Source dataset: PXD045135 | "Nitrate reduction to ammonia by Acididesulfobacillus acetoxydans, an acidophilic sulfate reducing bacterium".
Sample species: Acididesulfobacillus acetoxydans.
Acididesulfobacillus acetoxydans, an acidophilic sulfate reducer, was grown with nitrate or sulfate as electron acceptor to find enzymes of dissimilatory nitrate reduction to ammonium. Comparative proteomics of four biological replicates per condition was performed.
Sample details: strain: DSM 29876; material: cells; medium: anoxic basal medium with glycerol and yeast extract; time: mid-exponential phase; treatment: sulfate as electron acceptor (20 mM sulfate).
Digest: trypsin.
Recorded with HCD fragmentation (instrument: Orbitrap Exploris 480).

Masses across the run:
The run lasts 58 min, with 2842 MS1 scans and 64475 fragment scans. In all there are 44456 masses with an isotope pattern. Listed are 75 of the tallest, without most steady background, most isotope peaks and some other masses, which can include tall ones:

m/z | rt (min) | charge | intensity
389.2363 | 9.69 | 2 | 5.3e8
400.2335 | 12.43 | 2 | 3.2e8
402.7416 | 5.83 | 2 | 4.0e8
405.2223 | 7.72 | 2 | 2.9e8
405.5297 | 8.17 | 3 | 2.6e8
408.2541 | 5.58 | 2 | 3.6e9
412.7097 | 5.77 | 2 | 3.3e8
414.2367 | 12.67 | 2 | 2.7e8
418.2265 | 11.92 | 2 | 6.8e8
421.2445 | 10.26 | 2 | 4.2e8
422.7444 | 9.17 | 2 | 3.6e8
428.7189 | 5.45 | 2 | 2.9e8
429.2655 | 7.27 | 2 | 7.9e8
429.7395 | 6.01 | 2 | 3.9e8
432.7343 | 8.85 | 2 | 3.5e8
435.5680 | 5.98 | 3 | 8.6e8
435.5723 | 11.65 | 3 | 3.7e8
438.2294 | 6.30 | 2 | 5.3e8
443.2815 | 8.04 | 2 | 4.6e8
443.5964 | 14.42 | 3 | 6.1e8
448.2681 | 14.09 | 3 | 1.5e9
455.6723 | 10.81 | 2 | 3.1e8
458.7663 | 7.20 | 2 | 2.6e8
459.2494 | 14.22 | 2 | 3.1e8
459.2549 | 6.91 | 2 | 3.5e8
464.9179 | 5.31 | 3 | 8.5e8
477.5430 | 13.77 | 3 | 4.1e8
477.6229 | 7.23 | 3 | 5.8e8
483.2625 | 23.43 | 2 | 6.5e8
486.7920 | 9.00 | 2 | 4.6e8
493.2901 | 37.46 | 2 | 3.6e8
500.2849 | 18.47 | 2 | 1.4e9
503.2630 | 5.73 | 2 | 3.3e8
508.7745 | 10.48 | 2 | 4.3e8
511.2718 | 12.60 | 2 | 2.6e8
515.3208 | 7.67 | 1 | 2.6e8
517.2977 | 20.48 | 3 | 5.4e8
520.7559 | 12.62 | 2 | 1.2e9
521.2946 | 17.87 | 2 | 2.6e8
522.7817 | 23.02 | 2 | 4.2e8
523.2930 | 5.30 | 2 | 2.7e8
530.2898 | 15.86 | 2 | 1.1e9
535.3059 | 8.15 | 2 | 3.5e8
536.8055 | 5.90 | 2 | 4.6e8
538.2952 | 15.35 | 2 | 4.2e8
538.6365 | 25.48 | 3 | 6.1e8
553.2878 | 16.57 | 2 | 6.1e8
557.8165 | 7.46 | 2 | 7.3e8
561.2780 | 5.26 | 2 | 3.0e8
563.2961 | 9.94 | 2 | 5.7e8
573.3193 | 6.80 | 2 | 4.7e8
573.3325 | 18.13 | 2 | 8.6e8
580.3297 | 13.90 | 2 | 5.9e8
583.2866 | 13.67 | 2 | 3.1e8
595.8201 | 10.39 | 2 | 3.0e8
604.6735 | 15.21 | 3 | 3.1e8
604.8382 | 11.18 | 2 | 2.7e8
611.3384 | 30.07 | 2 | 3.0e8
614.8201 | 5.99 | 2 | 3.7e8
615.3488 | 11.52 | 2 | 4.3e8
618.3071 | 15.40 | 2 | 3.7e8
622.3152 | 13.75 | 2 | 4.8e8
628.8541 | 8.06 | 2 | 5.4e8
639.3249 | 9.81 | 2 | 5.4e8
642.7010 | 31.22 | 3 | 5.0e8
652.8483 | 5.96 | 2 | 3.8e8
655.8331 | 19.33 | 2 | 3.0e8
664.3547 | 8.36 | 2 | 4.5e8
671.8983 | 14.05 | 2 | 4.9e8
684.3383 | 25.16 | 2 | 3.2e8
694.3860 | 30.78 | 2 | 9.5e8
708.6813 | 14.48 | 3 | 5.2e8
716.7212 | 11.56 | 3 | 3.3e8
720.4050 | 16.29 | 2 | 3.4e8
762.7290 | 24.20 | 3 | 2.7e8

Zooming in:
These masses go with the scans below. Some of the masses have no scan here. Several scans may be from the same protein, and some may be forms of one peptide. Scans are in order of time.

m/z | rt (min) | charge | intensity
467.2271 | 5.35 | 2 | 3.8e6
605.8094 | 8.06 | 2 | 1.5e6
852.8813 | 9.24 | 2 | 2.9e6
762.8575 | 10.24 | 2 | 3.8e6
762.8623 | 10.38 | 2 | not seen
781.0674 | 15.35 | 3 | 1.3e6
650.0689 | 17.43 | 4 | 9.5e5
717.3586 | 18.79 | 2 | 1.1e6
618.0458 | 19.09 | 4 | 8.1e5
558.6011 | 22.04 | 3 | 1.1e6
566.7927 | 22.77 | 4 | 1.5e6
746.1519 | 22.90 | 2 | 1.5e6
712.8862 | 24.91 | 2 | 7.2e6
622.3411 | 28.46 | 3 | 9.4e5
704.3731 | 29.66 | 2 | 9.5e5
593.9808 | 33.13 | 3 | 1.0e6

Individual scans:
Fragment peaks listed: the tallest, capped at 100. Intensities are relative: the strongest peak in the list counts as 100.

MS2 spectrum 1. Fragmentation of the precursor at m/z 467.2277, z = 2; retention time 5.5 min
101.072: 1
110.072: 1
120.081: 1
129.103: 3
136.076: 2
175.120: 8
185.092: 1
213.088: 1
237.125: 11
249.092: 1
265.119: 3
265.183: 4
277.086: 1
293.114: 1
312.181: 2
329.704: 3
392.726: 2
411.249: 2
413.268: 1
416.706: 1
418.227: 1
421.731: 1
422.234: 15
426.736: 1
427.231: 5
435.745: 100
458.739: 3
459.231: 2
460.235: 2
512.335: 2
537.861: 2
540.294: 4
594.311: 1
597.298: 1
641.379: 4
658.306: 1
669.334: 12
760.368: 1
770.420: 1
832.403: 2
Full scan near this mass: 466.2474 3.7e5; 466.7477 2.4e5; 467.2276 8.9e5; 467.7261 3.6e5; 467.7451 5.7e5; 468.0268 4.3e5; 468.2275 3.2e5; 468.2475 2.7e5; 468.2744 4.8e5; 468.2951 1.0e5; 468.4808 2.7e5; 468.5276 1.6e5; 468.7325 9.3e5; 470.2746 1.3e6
Best candidate: TYEEVHR, high
From: AMP-dependent synthetase/ligase (DEACI_2845, A0A8S0WGT2)
Assignments:
immonium H 110.072
immonium Y 136.076
y1 175.120
a2 237.125
b2 265.119
y2 312.181
y3 411.249
y6(2+) 416.706
y4 540.294
y5 669.334
y6 832.403

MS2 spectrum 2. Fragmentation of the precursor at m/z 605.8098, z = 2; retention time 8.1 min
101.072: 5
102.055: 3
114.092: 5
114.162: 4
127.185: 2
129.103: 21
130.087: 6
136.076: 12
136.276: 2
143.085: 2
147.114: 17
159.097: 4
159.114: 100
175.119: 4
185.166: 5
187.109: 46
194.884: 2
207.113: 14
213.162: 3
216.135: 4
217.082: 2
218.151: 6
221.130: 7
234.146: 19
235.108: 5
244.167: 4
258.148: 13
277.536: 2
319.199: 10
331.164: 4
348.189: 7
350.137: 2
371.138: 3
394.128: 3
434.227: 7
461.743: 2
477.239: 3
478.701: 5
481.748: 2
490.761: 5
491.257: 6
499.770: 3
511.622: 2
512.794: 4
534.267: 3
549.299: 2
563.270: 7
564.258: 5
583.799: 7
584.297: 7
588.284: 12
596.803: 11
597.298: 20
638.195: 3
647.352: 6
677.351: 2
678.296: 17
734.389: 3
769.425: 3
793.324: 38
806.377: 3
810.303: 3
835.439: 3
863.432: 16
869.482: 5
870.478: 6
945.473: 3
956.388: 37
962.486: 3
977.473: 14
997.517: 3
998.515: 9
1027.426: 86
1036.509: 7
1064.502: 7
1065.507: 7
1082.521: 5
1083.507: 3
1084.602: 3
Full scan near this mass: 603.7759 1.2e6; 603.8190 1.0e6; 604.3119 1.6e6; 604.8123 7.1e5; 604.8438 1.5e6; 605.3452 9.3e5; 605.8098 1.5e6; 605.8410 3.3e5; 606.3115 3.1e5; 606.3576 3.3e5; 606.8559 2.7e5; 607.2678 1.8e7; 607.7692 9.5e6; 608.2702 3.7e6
Best candidate: TFREISENSK, high
From: AMP-dependent synthetase/ligase (DEACI_2845, A0A8S0WGT2)
Assignments:
immonium E 102.055
y1-H2O 129.103
y1-NH3 130.087
y1 147.114
y2-H2O 216.135
a2 221.130
y2 234.146
y3-NH3 331.164
y3 348.189
y4 477.239
y8(2+) 481.748
b4 534.267
y5 564.258
prec-H2O(2+) 596.803
prec-NH3(2+) 597.298
b5 647.352
y6 677.351
b6 734.389
y7 806.377
b7 863.432
y8-NH3 945.473
y8 962.486
b8 977.473
a9 1036.509
b9 1064.502
b9 M+1 1065.507

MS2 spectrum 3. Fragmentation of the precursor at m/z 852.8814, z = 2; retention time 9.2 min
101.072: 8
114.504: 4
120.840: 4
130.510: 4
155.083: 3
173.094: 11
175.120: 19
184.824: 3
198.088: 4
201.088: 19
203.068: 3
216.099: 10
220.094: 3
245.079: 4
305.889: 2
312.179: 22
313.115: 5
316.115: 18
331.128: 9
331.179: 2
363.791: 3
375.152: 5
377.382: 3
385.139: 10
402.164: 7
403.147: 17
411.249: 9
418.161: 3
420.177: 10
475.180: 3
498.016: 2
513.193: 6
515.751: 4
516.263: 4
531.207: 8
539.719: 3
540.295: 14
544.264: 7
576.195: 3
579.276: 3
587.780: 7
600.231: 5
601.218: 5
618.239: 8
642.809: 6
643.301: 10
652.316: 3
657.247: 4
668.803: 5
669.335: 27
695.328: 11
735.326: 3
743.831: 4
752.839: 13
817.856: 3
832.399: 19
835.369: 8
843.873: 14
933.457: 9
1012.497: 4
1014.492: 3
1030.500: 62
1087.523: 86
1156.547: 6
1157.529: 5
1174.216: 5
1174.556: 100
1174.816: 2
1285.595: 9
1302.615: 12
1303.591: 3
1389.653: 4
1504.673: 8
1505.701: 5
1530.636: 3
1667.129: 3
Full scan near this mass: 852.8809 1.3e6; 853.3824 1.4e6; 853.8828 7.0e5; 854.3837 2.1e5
Against scan 1, this peptide measures about 771.31 Da heavier. The peaks in common include scan 1's y1, y2, y3, y4, y5 and y6.
Best candidate: AEDSQSGPTYEEVHR, high
From: AMP-dependent synthetase/ligase (DEACI_2845, A0A8S0WGT2)
Assignments:
immonium Q 101.072
GP internal 155.083
a2 173.094
y1 175.120
SQ-H2O internal 198.088
b2 201.088
DS internal 203.068
SQ internal 216.099
ED internal 245.079
y2 312.179
DSQ-H2O internal 313.115
b3 316.115
DSQ internal 331.128
a4 375.152
b4-H2O 385.139
b4 403.147
y3 411.249
DSQS internal 418.161
b5-H2O 513.193
y8(2+) 515.751
b5 531.207
y4 540.295
y9(2+) 544.264
y10(2+) 587.780
b6-H2O 600.231
b6-NH3 601.218
b6 618.239
y11-H2O(2+) 642.809
y11-NH3(2+) 643.301
b7-H2O 657.247
y5 669.335
y12(2+) 695.328
y13-H2O(2+) 743.831
y13(2+) 752.839
y6 832.399
prec-H2O(2+) 843.873
y8-H2O 1012.497
y8 1030.500
y9 1087.523
y10-H2O 1156.547
y10-NH3 1157.529
y10 1174.556
y11-NH3 1285.595
y11 1302.615
y12 1389.653
y13 1504.673
b14 1530.636

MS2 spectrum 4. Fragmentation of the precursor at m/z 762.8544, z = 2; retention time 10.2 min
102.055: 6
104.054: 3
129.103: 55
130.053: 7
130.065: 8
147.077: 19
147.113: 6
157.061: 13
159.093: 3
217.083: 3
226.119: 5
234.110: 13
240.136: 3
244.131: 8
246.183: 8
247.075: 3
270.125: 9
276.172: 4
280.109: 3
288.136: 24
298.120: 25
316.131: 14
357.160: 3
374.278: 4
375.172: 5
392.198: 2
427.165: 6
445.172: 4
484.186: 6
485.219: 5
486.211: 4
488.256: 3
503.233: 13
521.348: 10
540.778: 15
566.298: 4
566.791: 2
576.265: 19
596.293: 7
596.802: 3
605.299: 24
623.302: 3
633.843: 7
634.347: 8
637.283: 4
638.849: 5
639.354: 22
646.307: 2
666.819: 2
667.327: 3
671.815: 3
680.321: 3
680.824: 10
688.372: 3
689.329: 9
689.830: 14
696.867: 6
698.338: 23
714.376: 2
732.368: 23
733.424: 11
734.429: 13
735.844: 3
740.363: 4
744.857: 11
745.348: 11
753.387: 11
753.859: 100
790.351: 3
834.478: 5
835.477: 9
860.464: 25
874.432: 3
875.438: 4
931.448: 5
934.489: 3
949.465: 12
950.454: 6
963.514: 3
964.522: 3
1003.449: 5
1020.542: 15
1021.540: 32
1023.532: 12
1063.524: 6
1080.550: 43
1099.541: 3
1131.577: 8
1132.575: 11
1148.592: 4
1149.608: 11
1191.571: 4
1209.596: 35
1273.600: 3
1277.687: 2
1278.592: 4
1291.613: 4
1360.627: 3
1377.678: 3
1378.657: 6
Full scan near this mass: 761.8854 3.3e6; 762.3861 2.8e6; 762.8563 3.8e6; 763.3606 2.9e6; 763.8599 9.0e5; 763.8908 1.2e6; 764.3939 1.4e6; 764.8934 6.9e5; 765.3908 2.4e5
Best candidate: EWEGYKRPASSSQ, fairly high
From: AMP-dependent synthetase/ligase (DEACI_2845, A0A8S0WGT2)
Assignments:
a1 102.055
y1-NH3 130.053
y1 147.077
immonium W 159.093
y2-NH3 217.083
y2 234.110
a2 288.136
b2-H2O 298.120
b2 316.131
b3-H2O 427.165
b3 445.172
b4-H2O 484.186
y10(2+) 540.778
y6 576.265
y11-H2O(2+) 596.293
y11(2+) 605.299
b11(2+) 646.307
b12-H2O(2+) 680.824
y12-H2O(2+) 689.329
b12(2+) 689.830
y12(2+) 698.338
y7 732.368
prec-H2O(2+) 753.859
y8 860.464
b7-H2O 931.448
b7 949.465
y9 1023.532
y10-NH3 1063.524
y10 1080.550
b9-H2O 1099.541
y11-H2O 1191.571
y11 1209.596
b11-H2O 1273.600
b11 1291.613
b12-H2O 1360.627
b12 1378.657
Likely also present: MDKQGETPDFKVK, 2+, precursor 761.89. Ions: y1 147.113, y2 246.183, b2 247.075, y3 374.278, b3 375.172, b4 503.233, y4 521.348, y6 733.424, y7 834.478, y8 963.514, y9 1020.542

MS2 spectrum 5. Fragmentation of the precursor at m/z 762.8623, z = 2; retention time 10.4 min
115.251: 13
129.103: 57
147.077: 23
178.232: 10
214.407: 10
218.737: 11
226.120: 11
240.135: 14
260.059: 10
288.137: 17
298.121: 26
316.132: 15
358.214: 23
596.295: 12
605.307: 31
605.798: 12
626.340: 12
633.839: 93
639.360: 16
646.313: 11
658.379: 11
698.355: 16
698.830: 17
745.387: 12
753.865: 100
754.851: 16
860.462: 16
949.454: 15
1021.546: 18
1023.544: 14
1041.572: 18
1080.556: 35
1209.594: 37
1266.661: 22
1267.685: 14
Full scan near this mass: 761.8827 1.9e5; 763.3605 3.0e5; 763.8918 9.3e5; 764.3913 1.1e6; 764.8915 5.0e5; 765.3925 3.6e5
Same precursor as scan 4 and at about the same time. The peaks in common include that scan's b11(2+), y1, y8, y9, y10, y11, y11(2+) and y12(2+).
Best candidate: EWEGYKRPASSSQ, high
From: AMP-dependent synthetase/ligase (DEACI_2845, A0A8S0WGT2)
Assignments:
y1 147.077
a2 288.137
b2-H2O 298.121
b2 316.132
y11-H2O(2+) 596.295
y11(2+) 605.307
b11(2+) 646.313
y12(2+) 698.355
prec-H2O(2+) 753.865
y8 860.462
b7 949.454
y9 1023.544
y10 1080.556
y11 1209.594

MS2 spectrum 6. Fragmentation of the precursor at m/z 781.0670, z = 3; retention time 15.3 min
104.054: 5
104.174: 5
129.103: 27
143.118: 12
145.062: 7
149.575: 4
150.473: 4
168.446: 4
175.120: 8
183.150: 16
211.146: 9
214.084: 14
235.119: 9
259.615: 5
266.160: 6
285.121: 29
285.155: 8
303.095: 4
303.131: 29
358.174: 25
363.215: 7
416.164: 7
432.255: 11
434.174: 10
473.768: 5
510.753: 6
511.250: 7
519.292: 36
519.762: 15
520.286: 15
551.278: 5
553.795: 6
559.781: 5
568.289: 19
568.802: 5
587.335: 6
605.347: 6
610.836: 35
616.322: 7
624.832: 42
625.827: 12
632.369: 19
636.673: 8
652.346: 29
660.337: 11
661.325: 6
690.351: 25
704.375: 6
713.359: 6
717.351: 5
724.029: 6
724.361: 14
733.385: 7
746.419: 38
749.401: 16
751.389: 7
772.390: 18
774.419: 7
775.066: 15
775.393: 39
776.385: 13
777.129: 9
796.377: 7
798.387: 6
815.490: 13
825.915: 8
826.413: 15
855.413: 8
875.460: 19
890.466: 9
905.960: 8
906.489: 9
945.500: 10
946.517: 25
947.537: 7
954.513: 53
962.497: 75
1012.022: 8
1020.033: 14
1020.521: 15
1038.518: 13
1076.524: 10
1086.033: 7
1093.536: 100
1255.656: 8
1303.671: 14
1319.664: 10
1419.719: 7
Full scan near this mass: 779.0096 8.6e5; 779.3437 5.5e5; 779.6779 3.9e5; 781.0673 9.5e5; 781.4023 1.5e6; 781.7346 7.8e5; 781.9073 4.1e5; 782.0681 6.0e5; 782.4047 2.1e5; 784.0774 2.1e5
Best candidate: GSSAMPHKKNPIMSENISGLSR, high
From: Adenylosuccinate lyase (DEACI_1631, A0A8S0W2T4)
Assignments:
immonium M 104.054
b2 145.062
y1 175.120
PI-CO internal 183.150
PI internal 211.146
b3-H2O 214.084
PH internal 235.119
HK internal 266.160
b4-H2O 285.121
b4 303.131
PHK internal 363.215
b5-H2O 416.164
y4 432.255
b5 434.174
b10-H2O(2+) 510.753
b10-NH3(2+) 511.250
y5 519.292
b10(2+) 519.762
b11-NH3(2+) 559.781
b11(2+) 568.289
b12-NH3(2+) 616.322
b12(2+) 624.832
y6 632.369
y12(2+) 652.346
b13(2+) 690.351
y7 746.419
prec-H2O(3+) 775.066
prec-NH3(3+) 775.393
b8 796.377
b15(2+) 798.387
b16(2+) 855.413
y8 875.460
y17-H2O(2+) 945.500
y17(2+) 954.513
y9 962.497
y18(2+) 1020.033
b10-H2O 1020.521
b10 1038.518
y10 1093.536
y12 1303.671

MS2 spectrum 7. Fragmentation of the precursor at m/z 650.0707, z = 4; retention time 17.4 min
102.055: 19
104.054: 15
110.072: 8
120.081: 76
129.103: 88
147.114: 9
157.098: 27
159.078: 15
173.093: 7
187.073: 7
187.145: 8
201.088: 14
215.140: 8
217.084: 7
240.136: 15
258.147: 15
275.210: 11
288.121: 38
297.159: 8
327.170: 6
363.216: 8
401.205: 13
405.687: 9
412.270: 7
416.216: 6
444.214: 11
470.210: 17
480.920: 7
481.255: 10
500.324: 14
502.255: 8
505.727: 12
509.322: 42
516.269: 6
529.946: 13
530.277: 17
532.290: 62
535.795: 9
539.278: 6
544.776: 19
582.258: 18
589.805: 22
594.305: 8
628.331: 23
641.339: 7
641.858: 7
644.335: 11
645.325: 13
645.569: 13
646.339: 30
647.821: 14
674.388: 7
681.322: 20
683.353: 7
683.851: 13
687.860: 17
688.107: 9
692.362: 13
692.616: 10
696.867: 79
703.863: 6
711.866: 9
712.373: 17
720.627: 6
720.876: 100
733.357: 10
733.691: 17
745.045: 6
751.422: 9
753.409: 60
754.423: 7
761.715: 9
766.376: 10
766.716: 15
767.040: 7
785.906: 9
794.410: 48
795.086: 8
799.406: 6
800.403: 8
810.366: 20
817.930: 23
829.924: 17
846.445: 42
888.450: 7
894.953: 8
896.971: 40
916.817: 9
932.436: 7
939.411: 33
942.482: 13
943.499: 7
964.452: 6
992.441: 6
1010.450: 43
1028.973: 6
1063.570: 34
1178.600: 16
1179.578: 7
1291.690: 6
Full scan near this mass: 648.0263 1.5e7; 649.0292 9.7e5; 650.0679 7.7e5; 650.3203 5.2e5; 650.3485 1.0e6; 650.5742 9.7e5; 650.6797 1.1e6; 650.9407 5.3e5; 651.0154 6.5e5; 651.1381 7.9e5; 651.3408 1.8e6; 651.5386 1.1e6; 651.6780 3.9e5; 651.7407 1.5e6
Best candidate: TDVHEVEEAFGQGQKGSSAMPHKK, high
From: Adenylosuccinate lyase (DEACI_1631, A0A8S0W2T4)
Assignments:
immonium E 102.055
immonium M 104.054
immonium H 110.072
immonium F 120.081
y1-H2O 129.103
y1 147.114
b2 217.084
y2 275.210
PHK internal 363.216
b7(2+) 405.687
y3 412.270
b8(2+) 470.210
y14(3+) 480.920
y14(3+) M+1 481.255
b9(2+) 505.727
y4 509.322
y15(3+) 529.946
y15(3+) M+1 530.277
y10(2+) 535.795
b5 582.258
y12(2+) 628.331
prec-H2O(4+) 645.569
b6 681.322
y13-H2O(2+) 683.353
y13-NH3(2+) 683.851
y13(2+) 692.362
y14-H2O(2+) 711.866
y14-NH3(2+) 712.373
y14(2+) 720.876
y15-NH3(2+) 785.906
y15(2+) 794.410
b7 810.366
y16(2+) 829.924
b8 939.411
y9 942.482
b9-H2O 992.441
b9 1010.450
Likely also present: GVTGEITIDPNTHNPQKK, 3+, precursor 650.34. Ions: b2 157.098, b3 258.147, b5 444.214, y4 500.324, y6 751.422, y9 1063.570, y10 1178.600, y11 1291.690

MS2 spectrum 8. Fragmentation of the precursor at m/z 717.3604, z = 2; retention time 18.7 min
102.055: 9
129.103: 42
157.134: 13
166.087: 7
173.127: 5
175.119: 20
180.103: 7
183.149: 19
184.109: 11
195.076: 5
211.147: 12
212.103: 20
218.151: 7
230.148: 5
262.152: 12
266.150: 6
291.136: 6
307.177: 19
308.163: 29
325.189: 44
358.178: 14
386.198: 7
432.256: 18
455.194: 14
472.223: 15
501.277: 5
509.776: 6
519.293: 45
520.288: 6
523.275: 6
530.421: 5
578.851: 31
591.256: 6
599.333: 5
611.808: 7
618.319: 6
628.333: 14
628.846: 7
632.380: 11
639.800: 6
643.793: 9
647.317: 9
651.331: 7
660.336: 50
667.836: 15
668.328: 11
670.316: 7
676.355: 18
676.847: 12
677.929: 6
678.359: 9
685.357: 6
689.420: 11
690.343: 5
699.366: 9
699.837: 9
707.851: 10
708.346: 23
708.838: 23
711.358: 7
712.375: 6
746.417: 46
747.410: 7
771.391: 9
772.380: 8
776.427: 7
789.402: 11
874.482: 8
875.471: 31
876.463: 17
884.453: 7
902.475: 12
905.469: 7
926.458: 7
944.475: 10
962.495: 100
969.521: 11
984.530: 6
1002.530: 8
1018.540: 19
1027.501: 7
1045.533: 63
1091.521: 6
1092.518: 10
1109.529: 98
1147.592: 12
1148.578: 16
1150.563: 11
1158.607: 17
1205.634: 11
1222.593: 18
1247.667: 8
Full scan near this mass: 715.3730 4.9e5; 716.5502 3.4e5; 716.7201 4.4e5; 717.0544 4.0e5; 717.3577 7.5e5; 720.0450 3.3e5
Compared with scan 6, the neutral mass is about 907.47 Da lighter. The peaks in common include that scan's y1, y4, y5, y6, y7, y8 and y9.
Best candidate: NPIM[+15.9949]SENISGLSR, high
From: Adenylosuccinate lyase (DEACI_1631, A0A8S0W2T4)
Assignments:
immonium E 102.055
y1 175.119
PI-CO internal 183.149
a2 184.109
b2-NH3 195.076
PI internal 211.147
b2 212.103
y2 262.152
b3-H2O 307.177
b3-NH3 308.163
b3 325.189
PIM[+15.9949] internal 358.178
y4 432.256
b4-NH3 455.194
b4 472.223
y5-H2O 501.277
y5 519.293
y11(2+) 611.808
y12-CH4SO(2+) 628.333
y6 632.380
y12-H2O(2+) 651.331
y12(2+) 660.336
prec-CH4SO(2+) 685.357
prec-H2O(2+) 708.346
prec-NH3(2+) 708.838
y7 746.417
y8 875.471
y9-H2O 944.475
y9 962.495
y10-CH4SO 1045.533
y10-H2O 1091.521
y10-NH3 1092.518
y10 1109.529
y11-CH4SO 1158.607
y11 1222.593

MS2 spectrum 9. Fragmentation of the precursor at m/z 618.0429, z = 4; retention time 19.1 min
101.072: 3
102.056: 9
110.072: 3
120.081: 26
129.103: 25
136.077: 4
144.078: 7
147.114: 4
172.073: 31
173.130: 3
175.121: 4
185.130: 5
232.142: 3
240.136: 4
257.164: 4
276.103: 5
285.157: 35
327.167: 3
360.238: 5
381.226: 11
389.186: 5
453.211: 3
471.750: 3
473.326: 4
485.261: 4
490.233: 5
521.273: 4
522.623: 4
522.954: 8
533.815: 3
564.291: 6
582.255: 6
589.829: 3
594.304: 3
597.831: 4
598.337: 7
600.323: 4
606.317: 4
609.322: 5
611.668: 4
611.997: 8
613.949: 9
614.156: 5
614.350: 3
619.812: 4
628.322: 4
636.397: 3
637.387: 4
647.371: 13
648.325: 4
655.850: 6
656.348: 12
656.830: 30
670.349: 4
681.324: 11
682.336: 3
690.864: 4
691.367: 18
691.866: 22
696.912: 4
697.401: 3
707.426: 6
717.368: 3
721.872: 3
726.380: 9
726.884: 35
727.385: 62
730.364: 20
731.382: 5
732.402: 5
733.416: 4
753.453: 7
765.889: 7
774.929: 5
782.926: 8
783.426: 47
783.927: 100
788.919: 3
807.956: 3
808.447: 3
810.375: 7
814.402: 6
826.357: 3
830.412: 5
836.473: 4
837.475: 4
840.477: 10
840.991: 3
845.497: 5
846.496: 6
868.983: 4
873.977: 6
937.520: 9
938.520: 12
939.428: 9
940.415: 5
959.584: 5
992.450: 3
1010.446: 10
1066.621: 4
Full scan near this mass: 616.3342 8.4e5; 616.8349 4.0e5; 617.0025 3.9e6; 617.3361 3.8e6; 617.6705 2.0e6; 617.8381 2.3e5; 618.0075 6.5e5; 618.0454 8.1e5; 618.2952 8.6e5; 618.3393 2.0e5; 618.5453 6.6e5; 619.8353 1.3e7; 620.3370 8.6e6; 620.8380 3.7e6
Against scan 7, the neutral mass is about 128.11 Da lighter. Recurring here: that scan's b5, b6, b7, b8, b9 and y1. Moved by the same mass, divided by the ion's charge: scan 7's y10(2+) to 471.750 (y9(2+) here), y14(2+) to 656.830 (y13(2+) here), y15(2+) to 730.364 (y14(2+) here).
Best candidate: TDVHEVEEAFGQGQKGSSAMPHK, high
From: Adenylosuccinate lyase (DEACI_1631, A0A8S0W2T4)
Assignments:
immonium Q 101.072
immonium E 102.056
immonium H 110.072
immonium F 120.081
y1-H2O 129.103
y1 147.114
y6-NH3(2+) 327.167
y3 381.226
b4 453.211
y9(2+) 471.750
y11(2+) 564.291
b5 582.255
y12-NH3(2+) 619.812
y12(2+) 628.322
y13-NH3(2+) 648.325
y13(2+) 656.830
y6 670.349
b6 681.324
y14(2+) 730.364
y15(2+) 765.889
b7 810.375
y8 814.402
y16(2+) 830.412
b8 939.428
b9-H2O 992.450
b9 1010.446
Likely also present: NGIIAADEKTEAYLKGR, 3+, precursor 617.00. Ions: b2 172.073, y1 175.121, y2 232.142, b3 285.157, y3 360.238, y4 473.326, y6 707.426, y7 836.473, y8 937.520

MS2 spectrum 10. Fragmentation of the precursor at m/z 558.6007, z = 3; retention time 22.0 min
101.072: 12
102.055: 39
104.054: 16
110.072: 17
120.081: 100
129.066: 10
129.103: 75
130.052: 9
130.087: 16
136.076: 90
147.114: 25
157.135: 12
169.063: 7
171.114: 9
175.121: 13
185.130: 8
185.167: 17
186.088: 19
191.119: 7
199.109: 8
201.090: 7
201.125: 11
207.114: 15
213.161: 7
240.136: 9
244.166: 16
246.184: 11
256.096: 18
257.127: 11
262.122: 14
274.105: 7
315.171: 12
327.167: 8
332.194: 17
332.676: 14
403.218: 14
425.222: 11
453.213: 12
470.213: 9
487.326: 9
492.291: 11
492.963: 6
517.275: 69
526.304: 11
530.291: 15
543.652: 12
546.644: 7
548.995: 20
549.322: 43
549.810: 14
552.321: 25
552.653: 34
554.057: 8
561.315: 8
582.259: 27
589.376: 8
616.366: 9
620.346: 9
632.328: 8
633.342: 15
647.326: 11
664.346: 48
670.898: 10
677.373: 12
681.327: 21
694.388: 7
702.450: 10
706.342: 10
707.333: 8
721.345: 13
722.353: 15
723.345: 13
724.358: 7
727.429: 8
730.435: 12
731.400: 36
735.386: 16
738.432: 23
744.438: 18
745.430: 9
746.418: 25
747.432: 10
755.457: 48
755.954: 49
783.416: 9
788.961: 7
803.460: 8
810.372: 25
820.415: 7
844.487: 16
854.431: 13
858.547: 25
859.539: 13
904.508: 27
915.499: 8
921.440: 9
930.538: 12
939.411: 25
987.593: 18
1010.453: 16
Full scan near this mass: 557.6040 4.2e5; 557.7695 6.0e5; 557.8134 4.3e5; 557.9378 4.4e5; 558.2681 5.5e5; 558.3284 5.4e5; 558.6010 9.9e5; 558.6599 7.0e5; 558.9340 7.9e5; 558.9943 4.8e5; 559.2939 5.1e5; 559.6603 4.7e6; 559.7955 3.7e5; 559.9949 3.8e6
Against scan 9, the neutral mass is about 795.36 Da lighter. Recurring here: scan 9's b4, b5, b6, b7, b8, b9 and y1. Moved by the same mass, divided by the ion's charge: that scan's y14(2+) to 332.676 (y6(2+) here).
Best candidate: TDVHEVEEAFGQGQK, high
From: Adenylosuccinate lyase (DEACI_1631, A0A8S0W2T4)
Assignments:
immonium Q 101.072
immonium E 102.055
immonium H 110.072
immonium F 120.081
y1-H2O 129.103
y1-NH3 130.087
y1 147.114
y3-NH3 315.171
y3 332.194
y6(2+) 332.676
b4 453.213
b8(2+) 470.213
y5 517.275
b5 582.259
y6-NH3 647.326
y6 664.346
b6 681.327
y7 735.386
b7 810.372
b8 939.411
b9 1010.453
Likely also present: DSALDEIQVK, 2+, precursor 559.29. Ions: y2 246.184, b3 274.105, y4 487.326, y6 731.400, y7 844.487

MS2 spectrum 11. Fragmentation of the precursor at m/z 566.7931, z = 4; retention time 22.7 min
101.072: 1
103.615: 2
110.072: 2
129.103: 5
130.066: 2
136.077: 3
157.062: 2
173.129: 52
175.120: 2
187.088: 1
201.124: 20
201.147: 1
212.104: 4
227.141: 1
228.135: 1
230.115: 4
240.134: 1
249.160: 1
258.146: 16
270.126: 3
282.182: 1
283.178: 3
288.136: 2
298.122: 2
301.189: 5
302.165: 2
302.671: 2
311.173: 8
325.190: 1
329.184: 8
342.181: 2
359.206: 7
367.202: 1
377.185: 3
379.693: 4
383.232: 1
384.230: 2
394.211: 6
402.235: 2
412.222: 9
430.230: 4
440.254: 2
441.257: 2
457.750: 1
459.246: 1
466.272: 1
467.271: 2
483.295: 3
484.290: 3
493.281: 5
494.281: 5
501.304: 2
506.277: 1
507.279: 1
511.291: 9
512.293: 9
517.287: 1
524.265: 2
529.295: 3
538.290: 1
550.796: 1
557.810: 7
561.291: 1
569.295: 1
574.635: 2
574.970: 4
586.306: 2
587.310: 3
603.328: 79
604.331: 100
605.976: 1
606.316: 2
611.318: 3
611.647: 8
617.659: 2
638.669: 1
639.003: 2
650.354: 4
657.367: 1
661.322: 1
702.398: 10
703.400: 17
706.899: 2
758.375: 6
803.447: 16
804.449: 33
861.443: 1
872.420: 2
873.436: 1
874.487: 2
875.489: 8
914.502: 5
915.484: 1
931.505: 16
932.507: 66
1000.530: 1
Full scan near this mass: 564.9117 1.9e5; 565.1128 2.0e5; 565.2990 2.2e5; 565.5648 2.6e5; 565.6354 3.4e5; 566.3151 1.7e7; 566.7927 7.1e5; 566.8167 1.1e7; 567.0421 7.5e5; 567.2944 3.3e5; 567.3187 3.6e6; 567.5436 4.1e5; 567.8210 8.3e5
Best candidate: EWVQGDHLTVVKNPHYWR, fairly high
From: Glutathione-binding protein GsiB (DEACI_1382, A0A8S0WN53)
Assignments:
immonium Q 101.072
immonium H 110.072
immonium Y 136.077
y1 175.120
a2 288.136
b2-H2O 298.122
y8(3+) 367.202
y5(2+) 379.693
y12(3+) 517.287
y3 524.265
y14(3+) 574.635
y10(2+) 650.354
y4 661.322
y11(2+) 706.899
y5 758.375
y14(2+) 861.443
y6 872.420
Likely also present: SLGATVPFPSR, 2+, precursor 566.31. Ions: b2 201.124, b3 258.146, b4 329.184, y3 359.206, b5 430.230, y4 506.277, y5 603.328, y6 702.398, y7 803.447, y8 874.487, y9 931.505

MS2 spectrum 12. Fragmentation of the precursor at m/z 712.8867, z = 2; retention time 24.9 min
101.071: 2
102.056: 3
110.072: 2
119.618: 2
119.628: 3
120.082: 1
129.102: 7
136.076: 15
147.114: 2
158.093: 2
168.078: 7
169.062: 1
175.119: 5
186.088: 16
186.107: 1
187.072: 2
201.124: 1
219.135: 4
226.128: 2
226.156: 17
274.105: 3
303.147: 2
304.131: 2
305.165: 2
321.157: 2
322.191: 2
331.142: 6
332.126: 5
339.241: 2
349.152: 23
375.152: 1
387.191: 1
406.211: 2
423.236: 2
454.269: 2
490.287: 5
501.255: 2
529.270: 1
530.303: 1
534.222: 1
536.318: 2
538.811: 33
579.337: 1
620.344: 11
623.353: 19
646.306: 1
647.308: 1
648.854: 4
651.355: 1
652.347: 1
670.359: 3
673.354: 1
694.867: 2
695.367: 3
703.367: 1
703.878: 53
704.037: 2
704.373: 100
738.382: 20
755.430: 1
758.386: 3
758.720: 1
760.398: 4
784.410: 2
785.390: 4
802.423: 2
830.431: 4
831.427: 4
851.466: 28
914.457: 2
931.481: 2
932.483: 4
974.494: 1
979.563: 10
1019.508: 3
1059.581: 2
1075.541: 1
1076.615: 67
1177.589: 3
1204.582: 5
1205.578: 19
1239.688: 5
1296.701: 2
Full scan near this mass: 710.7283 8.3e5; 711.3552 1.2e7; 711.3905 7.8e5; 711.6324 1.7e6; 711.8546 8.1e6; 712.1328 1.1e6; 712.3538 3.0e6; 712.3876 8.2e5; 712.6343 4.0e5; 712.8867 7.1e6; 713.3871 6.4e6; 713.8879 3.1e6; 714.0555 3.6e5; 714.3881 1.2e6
Best candidate: QGYPKLDSITFR, high
From: Glutathione-binding protein GsiB (DEACI_1382, A0A8S0WN53)
Assignments:
a1 101.071
immonium F 120.082
immonium Y 136.076
a2 158.093
b2-H2O 168.078
b2-NH3 169.062
y1 175.119
b2 186.088
SI internal 201.124
PK internal 226.156
y2-NH3 305.165
a3 321.157
y2 322.191
b3-H2O 331.142
b3-NH3 332.126
PKL internal 339.241
b3 349.152
y3-NH3 406.211
y3 423.236
PKLD internal 454.269
y8(2+) 490.287
y9-NH3(2+) 530.303
y4 536.318
y9(2+) 538.811
y10(2+) 620.344
y5 623.353
y11(2+) 648.854
b6-NH3 670.359
prec-H2O(2+) 703.878
prec-NH3(2+) 704.373
y6 738.382
b7-H2O 784.410
b7-NH3 785.390
y7 851.466
y8 979.563
y9-NH3 1059.581
y9 1076.615
y10 1239.688
y11 1296.701

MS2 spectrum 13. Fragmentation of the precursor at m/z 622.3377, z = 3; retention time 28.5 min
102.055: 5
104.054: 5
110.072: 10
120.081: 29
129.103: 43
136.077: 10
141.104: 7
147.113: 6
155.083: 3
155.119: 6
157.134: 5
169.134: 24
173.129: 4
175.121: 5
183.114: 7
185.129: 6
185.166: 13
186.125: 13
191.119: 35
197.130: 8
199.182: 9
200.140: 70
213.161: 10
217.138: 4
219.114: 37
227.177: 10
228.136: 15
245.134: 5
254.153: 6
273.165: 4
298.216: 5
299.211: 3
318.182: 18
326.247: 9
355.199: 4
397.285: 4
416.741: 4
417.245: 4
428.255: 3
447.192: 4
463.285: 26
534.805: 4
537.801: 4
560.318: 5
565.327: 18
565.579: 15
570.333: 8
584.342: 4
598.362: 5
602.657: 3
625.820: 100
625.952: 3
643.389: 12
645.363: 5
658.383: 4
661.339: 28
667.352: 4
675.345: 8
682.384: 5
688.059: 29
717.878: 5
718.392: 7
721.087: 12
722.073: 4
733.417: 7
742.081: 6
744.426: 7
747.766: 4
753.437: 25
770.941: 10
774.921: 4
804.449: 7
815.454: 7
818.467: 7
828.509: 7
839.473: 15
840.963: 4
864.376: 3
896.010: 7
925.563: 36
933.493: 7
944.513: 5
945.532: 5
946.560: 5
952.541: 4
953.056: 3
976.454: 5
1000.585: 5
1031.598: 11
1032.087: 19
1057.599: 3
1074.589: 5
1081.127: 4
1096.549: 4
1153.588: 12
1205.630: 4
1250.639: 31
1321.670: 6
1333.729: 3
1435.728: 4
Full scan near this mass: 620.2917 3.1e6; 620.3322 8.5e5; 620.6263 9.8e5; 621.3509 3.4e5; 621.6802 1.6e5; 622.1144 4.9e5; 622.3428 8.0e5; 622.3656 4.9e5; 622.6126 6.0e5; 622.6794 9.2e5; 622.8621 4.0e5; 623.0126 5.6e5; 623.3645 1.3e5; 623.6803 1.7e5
Best candidate: AFVILAPGYEASEELKK, fairly high
From: AMP-dependent synthetase/ligase (DEACI_2845, A0A8S0WGT2)
Assignments:
immonium E 102.055
immonium F 120.081
y1-H2O 129.103
immonium Y 136.077
y1 147.113
a2 191.119
b2 219.114
ILA internal 298.216
b3 318.182
VIL internal 326.247
VILA internal 397.285
PGYE internal 447.192
y11(2+) 625.820
y12(2+) 661.339
y13(2+) 717.878
y6 733.417
y7 804.449
y8 933.493
y9 1096.549
y10 1153.588
y11 1250.639
y12 1321.670

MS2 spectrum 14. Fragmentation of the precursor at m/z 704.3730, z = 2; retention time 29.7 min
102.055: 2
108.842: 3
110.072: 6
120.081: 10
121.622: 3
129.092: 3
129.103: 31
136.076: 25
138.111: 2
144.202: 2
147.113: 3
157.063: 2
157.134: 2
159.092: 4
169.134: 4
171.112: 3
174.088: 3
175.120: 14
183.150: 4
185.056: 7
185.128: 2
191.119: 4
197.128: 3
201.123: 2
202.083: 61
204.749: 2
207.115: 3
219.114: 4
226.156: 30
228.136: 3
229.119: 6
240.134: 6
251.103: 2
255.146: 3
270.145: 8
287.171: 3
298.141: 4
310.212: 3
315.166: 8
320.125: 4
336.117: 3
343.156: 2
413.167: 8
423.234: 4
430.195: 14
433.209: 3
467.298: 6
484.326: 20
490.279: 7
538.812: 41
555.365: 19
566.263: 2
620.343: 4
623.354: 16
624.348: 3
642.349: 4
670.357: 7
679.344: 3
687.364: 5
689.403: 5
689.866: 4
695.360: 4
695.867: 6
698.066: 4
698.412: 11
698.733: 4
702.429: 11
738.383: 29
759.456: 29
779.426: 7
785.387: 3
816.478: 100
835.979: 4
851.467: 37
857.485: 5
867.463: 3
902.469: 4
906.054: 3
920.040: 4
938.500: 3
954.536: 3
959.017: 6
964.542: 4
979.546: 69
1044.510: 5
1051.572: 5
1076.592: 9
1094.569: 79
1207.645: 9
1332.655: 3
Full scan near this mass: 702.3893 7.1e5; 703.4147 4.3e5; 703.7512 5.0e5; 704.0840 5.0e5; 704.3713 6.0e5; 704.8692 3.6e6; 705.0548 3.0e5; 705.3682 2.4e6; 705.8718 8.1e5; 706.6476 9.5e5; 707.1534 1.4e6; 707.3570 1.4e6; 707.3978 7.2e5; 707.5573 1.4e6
Relative to scan 12, the neutral mass is about 17.03 Da lighter. The peaks in common include that scan's y3, y5, y6, y7, y8, y8(2+), y9(2+) and y10(2+).
Best candidate: [-17.0265]-QGYPKLDSITFR, high
From: Glutathione-binding protein GsiB (DEACI_1382, A0A8S0WN53)
Assignments:
immonium F 120.081
immonium Y 136.076
y1 175.120
y3 423.234
y8(2+) 490.279
y9(2+) 538.812
y10(2+) 620.343
y5 623.354
b6 670.357
prec-H2O(2+) 695.360
prec-NH3(2+) 695.867
y6 738.383
b7 785.387
y7 851.467
y8 979.546
Likely also present: SNIDYGGFAPVLR, 2+, precursor 704.87. Ions: b2 202.083, b3 315.166, b4 430.195, y4 484.326, y5 555.365, y6 702.429, y7 759.456, y8 816.478, y10 1094.569, y11 1207.645

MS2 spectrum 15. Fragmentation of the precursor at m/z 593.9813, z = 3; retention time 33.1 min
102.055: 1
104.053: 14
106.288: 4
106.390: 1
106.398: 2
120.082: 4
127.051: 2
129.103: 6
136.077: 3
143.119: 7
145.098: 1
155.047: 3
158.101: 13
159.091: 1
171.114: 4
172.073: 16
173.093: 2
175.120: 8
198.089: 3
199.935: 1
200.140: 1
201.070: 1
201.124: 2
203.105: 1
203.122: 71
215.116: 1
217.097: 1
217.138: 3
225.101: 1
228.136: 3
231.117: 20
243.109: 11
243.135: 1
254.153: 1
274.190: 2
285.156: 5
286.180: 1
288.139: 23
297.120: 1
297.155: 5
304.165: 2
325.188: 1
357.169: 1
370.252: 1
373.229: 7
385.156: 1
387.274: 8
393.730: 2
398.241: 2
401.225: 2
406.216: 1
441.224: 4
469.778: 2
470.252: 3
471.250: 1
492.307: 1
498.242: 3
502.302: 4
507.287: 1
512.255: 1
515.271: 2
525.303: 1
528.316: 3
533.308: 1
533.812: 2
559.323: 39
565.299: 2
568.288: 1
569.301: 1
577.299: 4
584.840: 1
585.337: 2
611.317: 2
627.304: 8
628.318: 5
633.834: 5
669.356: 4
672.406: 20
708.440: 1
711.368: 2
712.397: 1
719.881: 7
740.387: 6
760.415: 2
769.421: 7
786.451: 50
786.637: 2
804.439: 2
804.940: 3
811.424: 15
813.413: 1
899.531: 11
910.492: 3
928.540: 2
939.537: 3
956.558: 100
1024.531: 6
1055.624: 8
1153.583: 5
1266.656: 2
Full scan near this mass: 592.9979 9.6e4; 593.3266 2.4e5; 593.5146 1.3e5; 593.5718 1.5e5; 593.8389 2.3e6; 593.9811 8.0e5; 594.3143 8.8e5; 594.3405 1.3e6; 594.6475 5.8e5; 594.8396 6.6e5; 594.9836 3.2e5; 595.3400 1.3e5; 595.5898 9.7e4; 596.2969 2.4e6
Best candidate: GNAVTALENVALWHER, high
From: Adenylosuccinate lyase (DEACI_1631, A0A8S0W2T4)
Assignments:
immonium E 102.055
b2-NH3 155.047
immonium W 159.091
b2 172.073
y1 175.120
a3 215.116
b3-H2O 225.101
b3 243.109
y2 304.165
y6(2+) 406.216
y3 441.224
y9-H2O(2+) 568.288
y9(2+) 577.299
y4 627.304
y10(2+) 633.834
y11(2+) 669.356
y12-NH3(2+) 711.368
y12(2+) 719.881
y5 740.387
y13-H2O(2+) 760.415
y13(2+) 769.421
y14(2+) 804.940
y6 811.424
y7 910.492
y8 1024.531
y9 1153.583
y10 1266.656
Likely also present: MVGLNLGDIVR, 2+, precursor 593.84. Ions: b2 231.117, y2 274.190, b3 288.139, y3 387.274, b4 401.225, y4 502.302, b5 515.271, y5 559.323, y6 672.406, y7 786.451, y8 899.531, y9 956.558, y10 1055.624

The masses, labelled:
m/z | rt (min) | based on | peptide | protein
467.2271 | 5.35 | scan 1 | TYEEVHR | AMP-dependent synthetase/ligase (A0A8S0WGT2)
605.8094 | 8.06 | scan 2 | TFREISENSK | AMP-dependent synthetase/ligase (A0A8S0WGT2)
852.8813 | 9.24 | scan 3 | AEDSQSGPTYEEVHR | AMP-dependent synthetase/ligase (A0A8S0WGT2)
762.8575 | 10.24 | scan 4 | EWEGYKRPASSSQ | AMP-dependent synthetase/ligase (A0A8S0WGT2)
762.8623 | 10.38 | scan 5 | EWEGYKRPASSSQ | AMP-dependent synthetase/ligase (A0A8S0WGT2)
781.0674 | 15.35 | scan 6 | GSSAMPHKKNPIMSENISGLSR | Adenylosuccinate lyase (A0A8S0W2T4)
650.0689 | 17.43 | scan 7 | TDVHEVEEAFGQGQKGSSAMPHKK | Adenylosuccinate lyase (A0A8S0W2T4)
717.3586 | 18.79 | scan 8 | NPIM[+15.9949]SENISGLSR | Adenylosuccinate lyase (A0A8S0W2T4)
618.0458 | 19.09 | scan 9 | TDVHEVEEAFGQGQKGSSAMPHK | Adenylosuccinate lyase (A0A8S0W2T4)
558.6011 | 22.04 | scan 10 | TDVHEVEEAFGQGQK | Adenylosuccinate lyase (A0A8S0W2T4)
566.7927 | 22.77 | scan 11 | EWVQGDHLTVVKNPHYWR | Glutathione-binding protein GsiB (A0A8S0WN53)
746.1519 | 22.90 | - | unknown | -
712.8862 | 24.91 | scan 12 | QGYPKLDSITFR | Glutathione-binding protein GsiB (A0A8S0WN53)
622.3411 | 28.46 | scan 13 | AFVILAPGYEASEELKK | AMP-dependent synthetase/ligase (A0A8S0WGT2)
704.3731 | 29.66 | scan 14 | [-17.0265]-QGYPKLDSITFR | Glutathione-binding protein GsiB (A0A8S0WN53)
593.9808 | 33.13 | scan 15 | GNAVTALENVALWHER | Adenylosuccinate lyase (A0A8S0W2T4)

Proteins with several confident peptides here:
- Scans 1, 2, 3, 4, 5 and 13: 5 peptides of AMP-dependent synthetase/ligase (DEACI_2845, A0A8S0WGT2). These scans cover residues 2-16, 58-67, 482-498 and 540-552 of its 552 residues.
- Scans 6, 7, 8, 9, 10 and 15: 6 peptides of Adenylosuccinate lyase (DEACI_1631, A0A8S0W2T4). These scans cover residues 246-282 and 286-301 of its 432 residues.
- Scans 11, 12 and 14: 2 peptides of Glutathione-binding protein GsiB (DEACI_1382, A0A8S0WN53). These scans cover residues 205-234 of its 526 residues.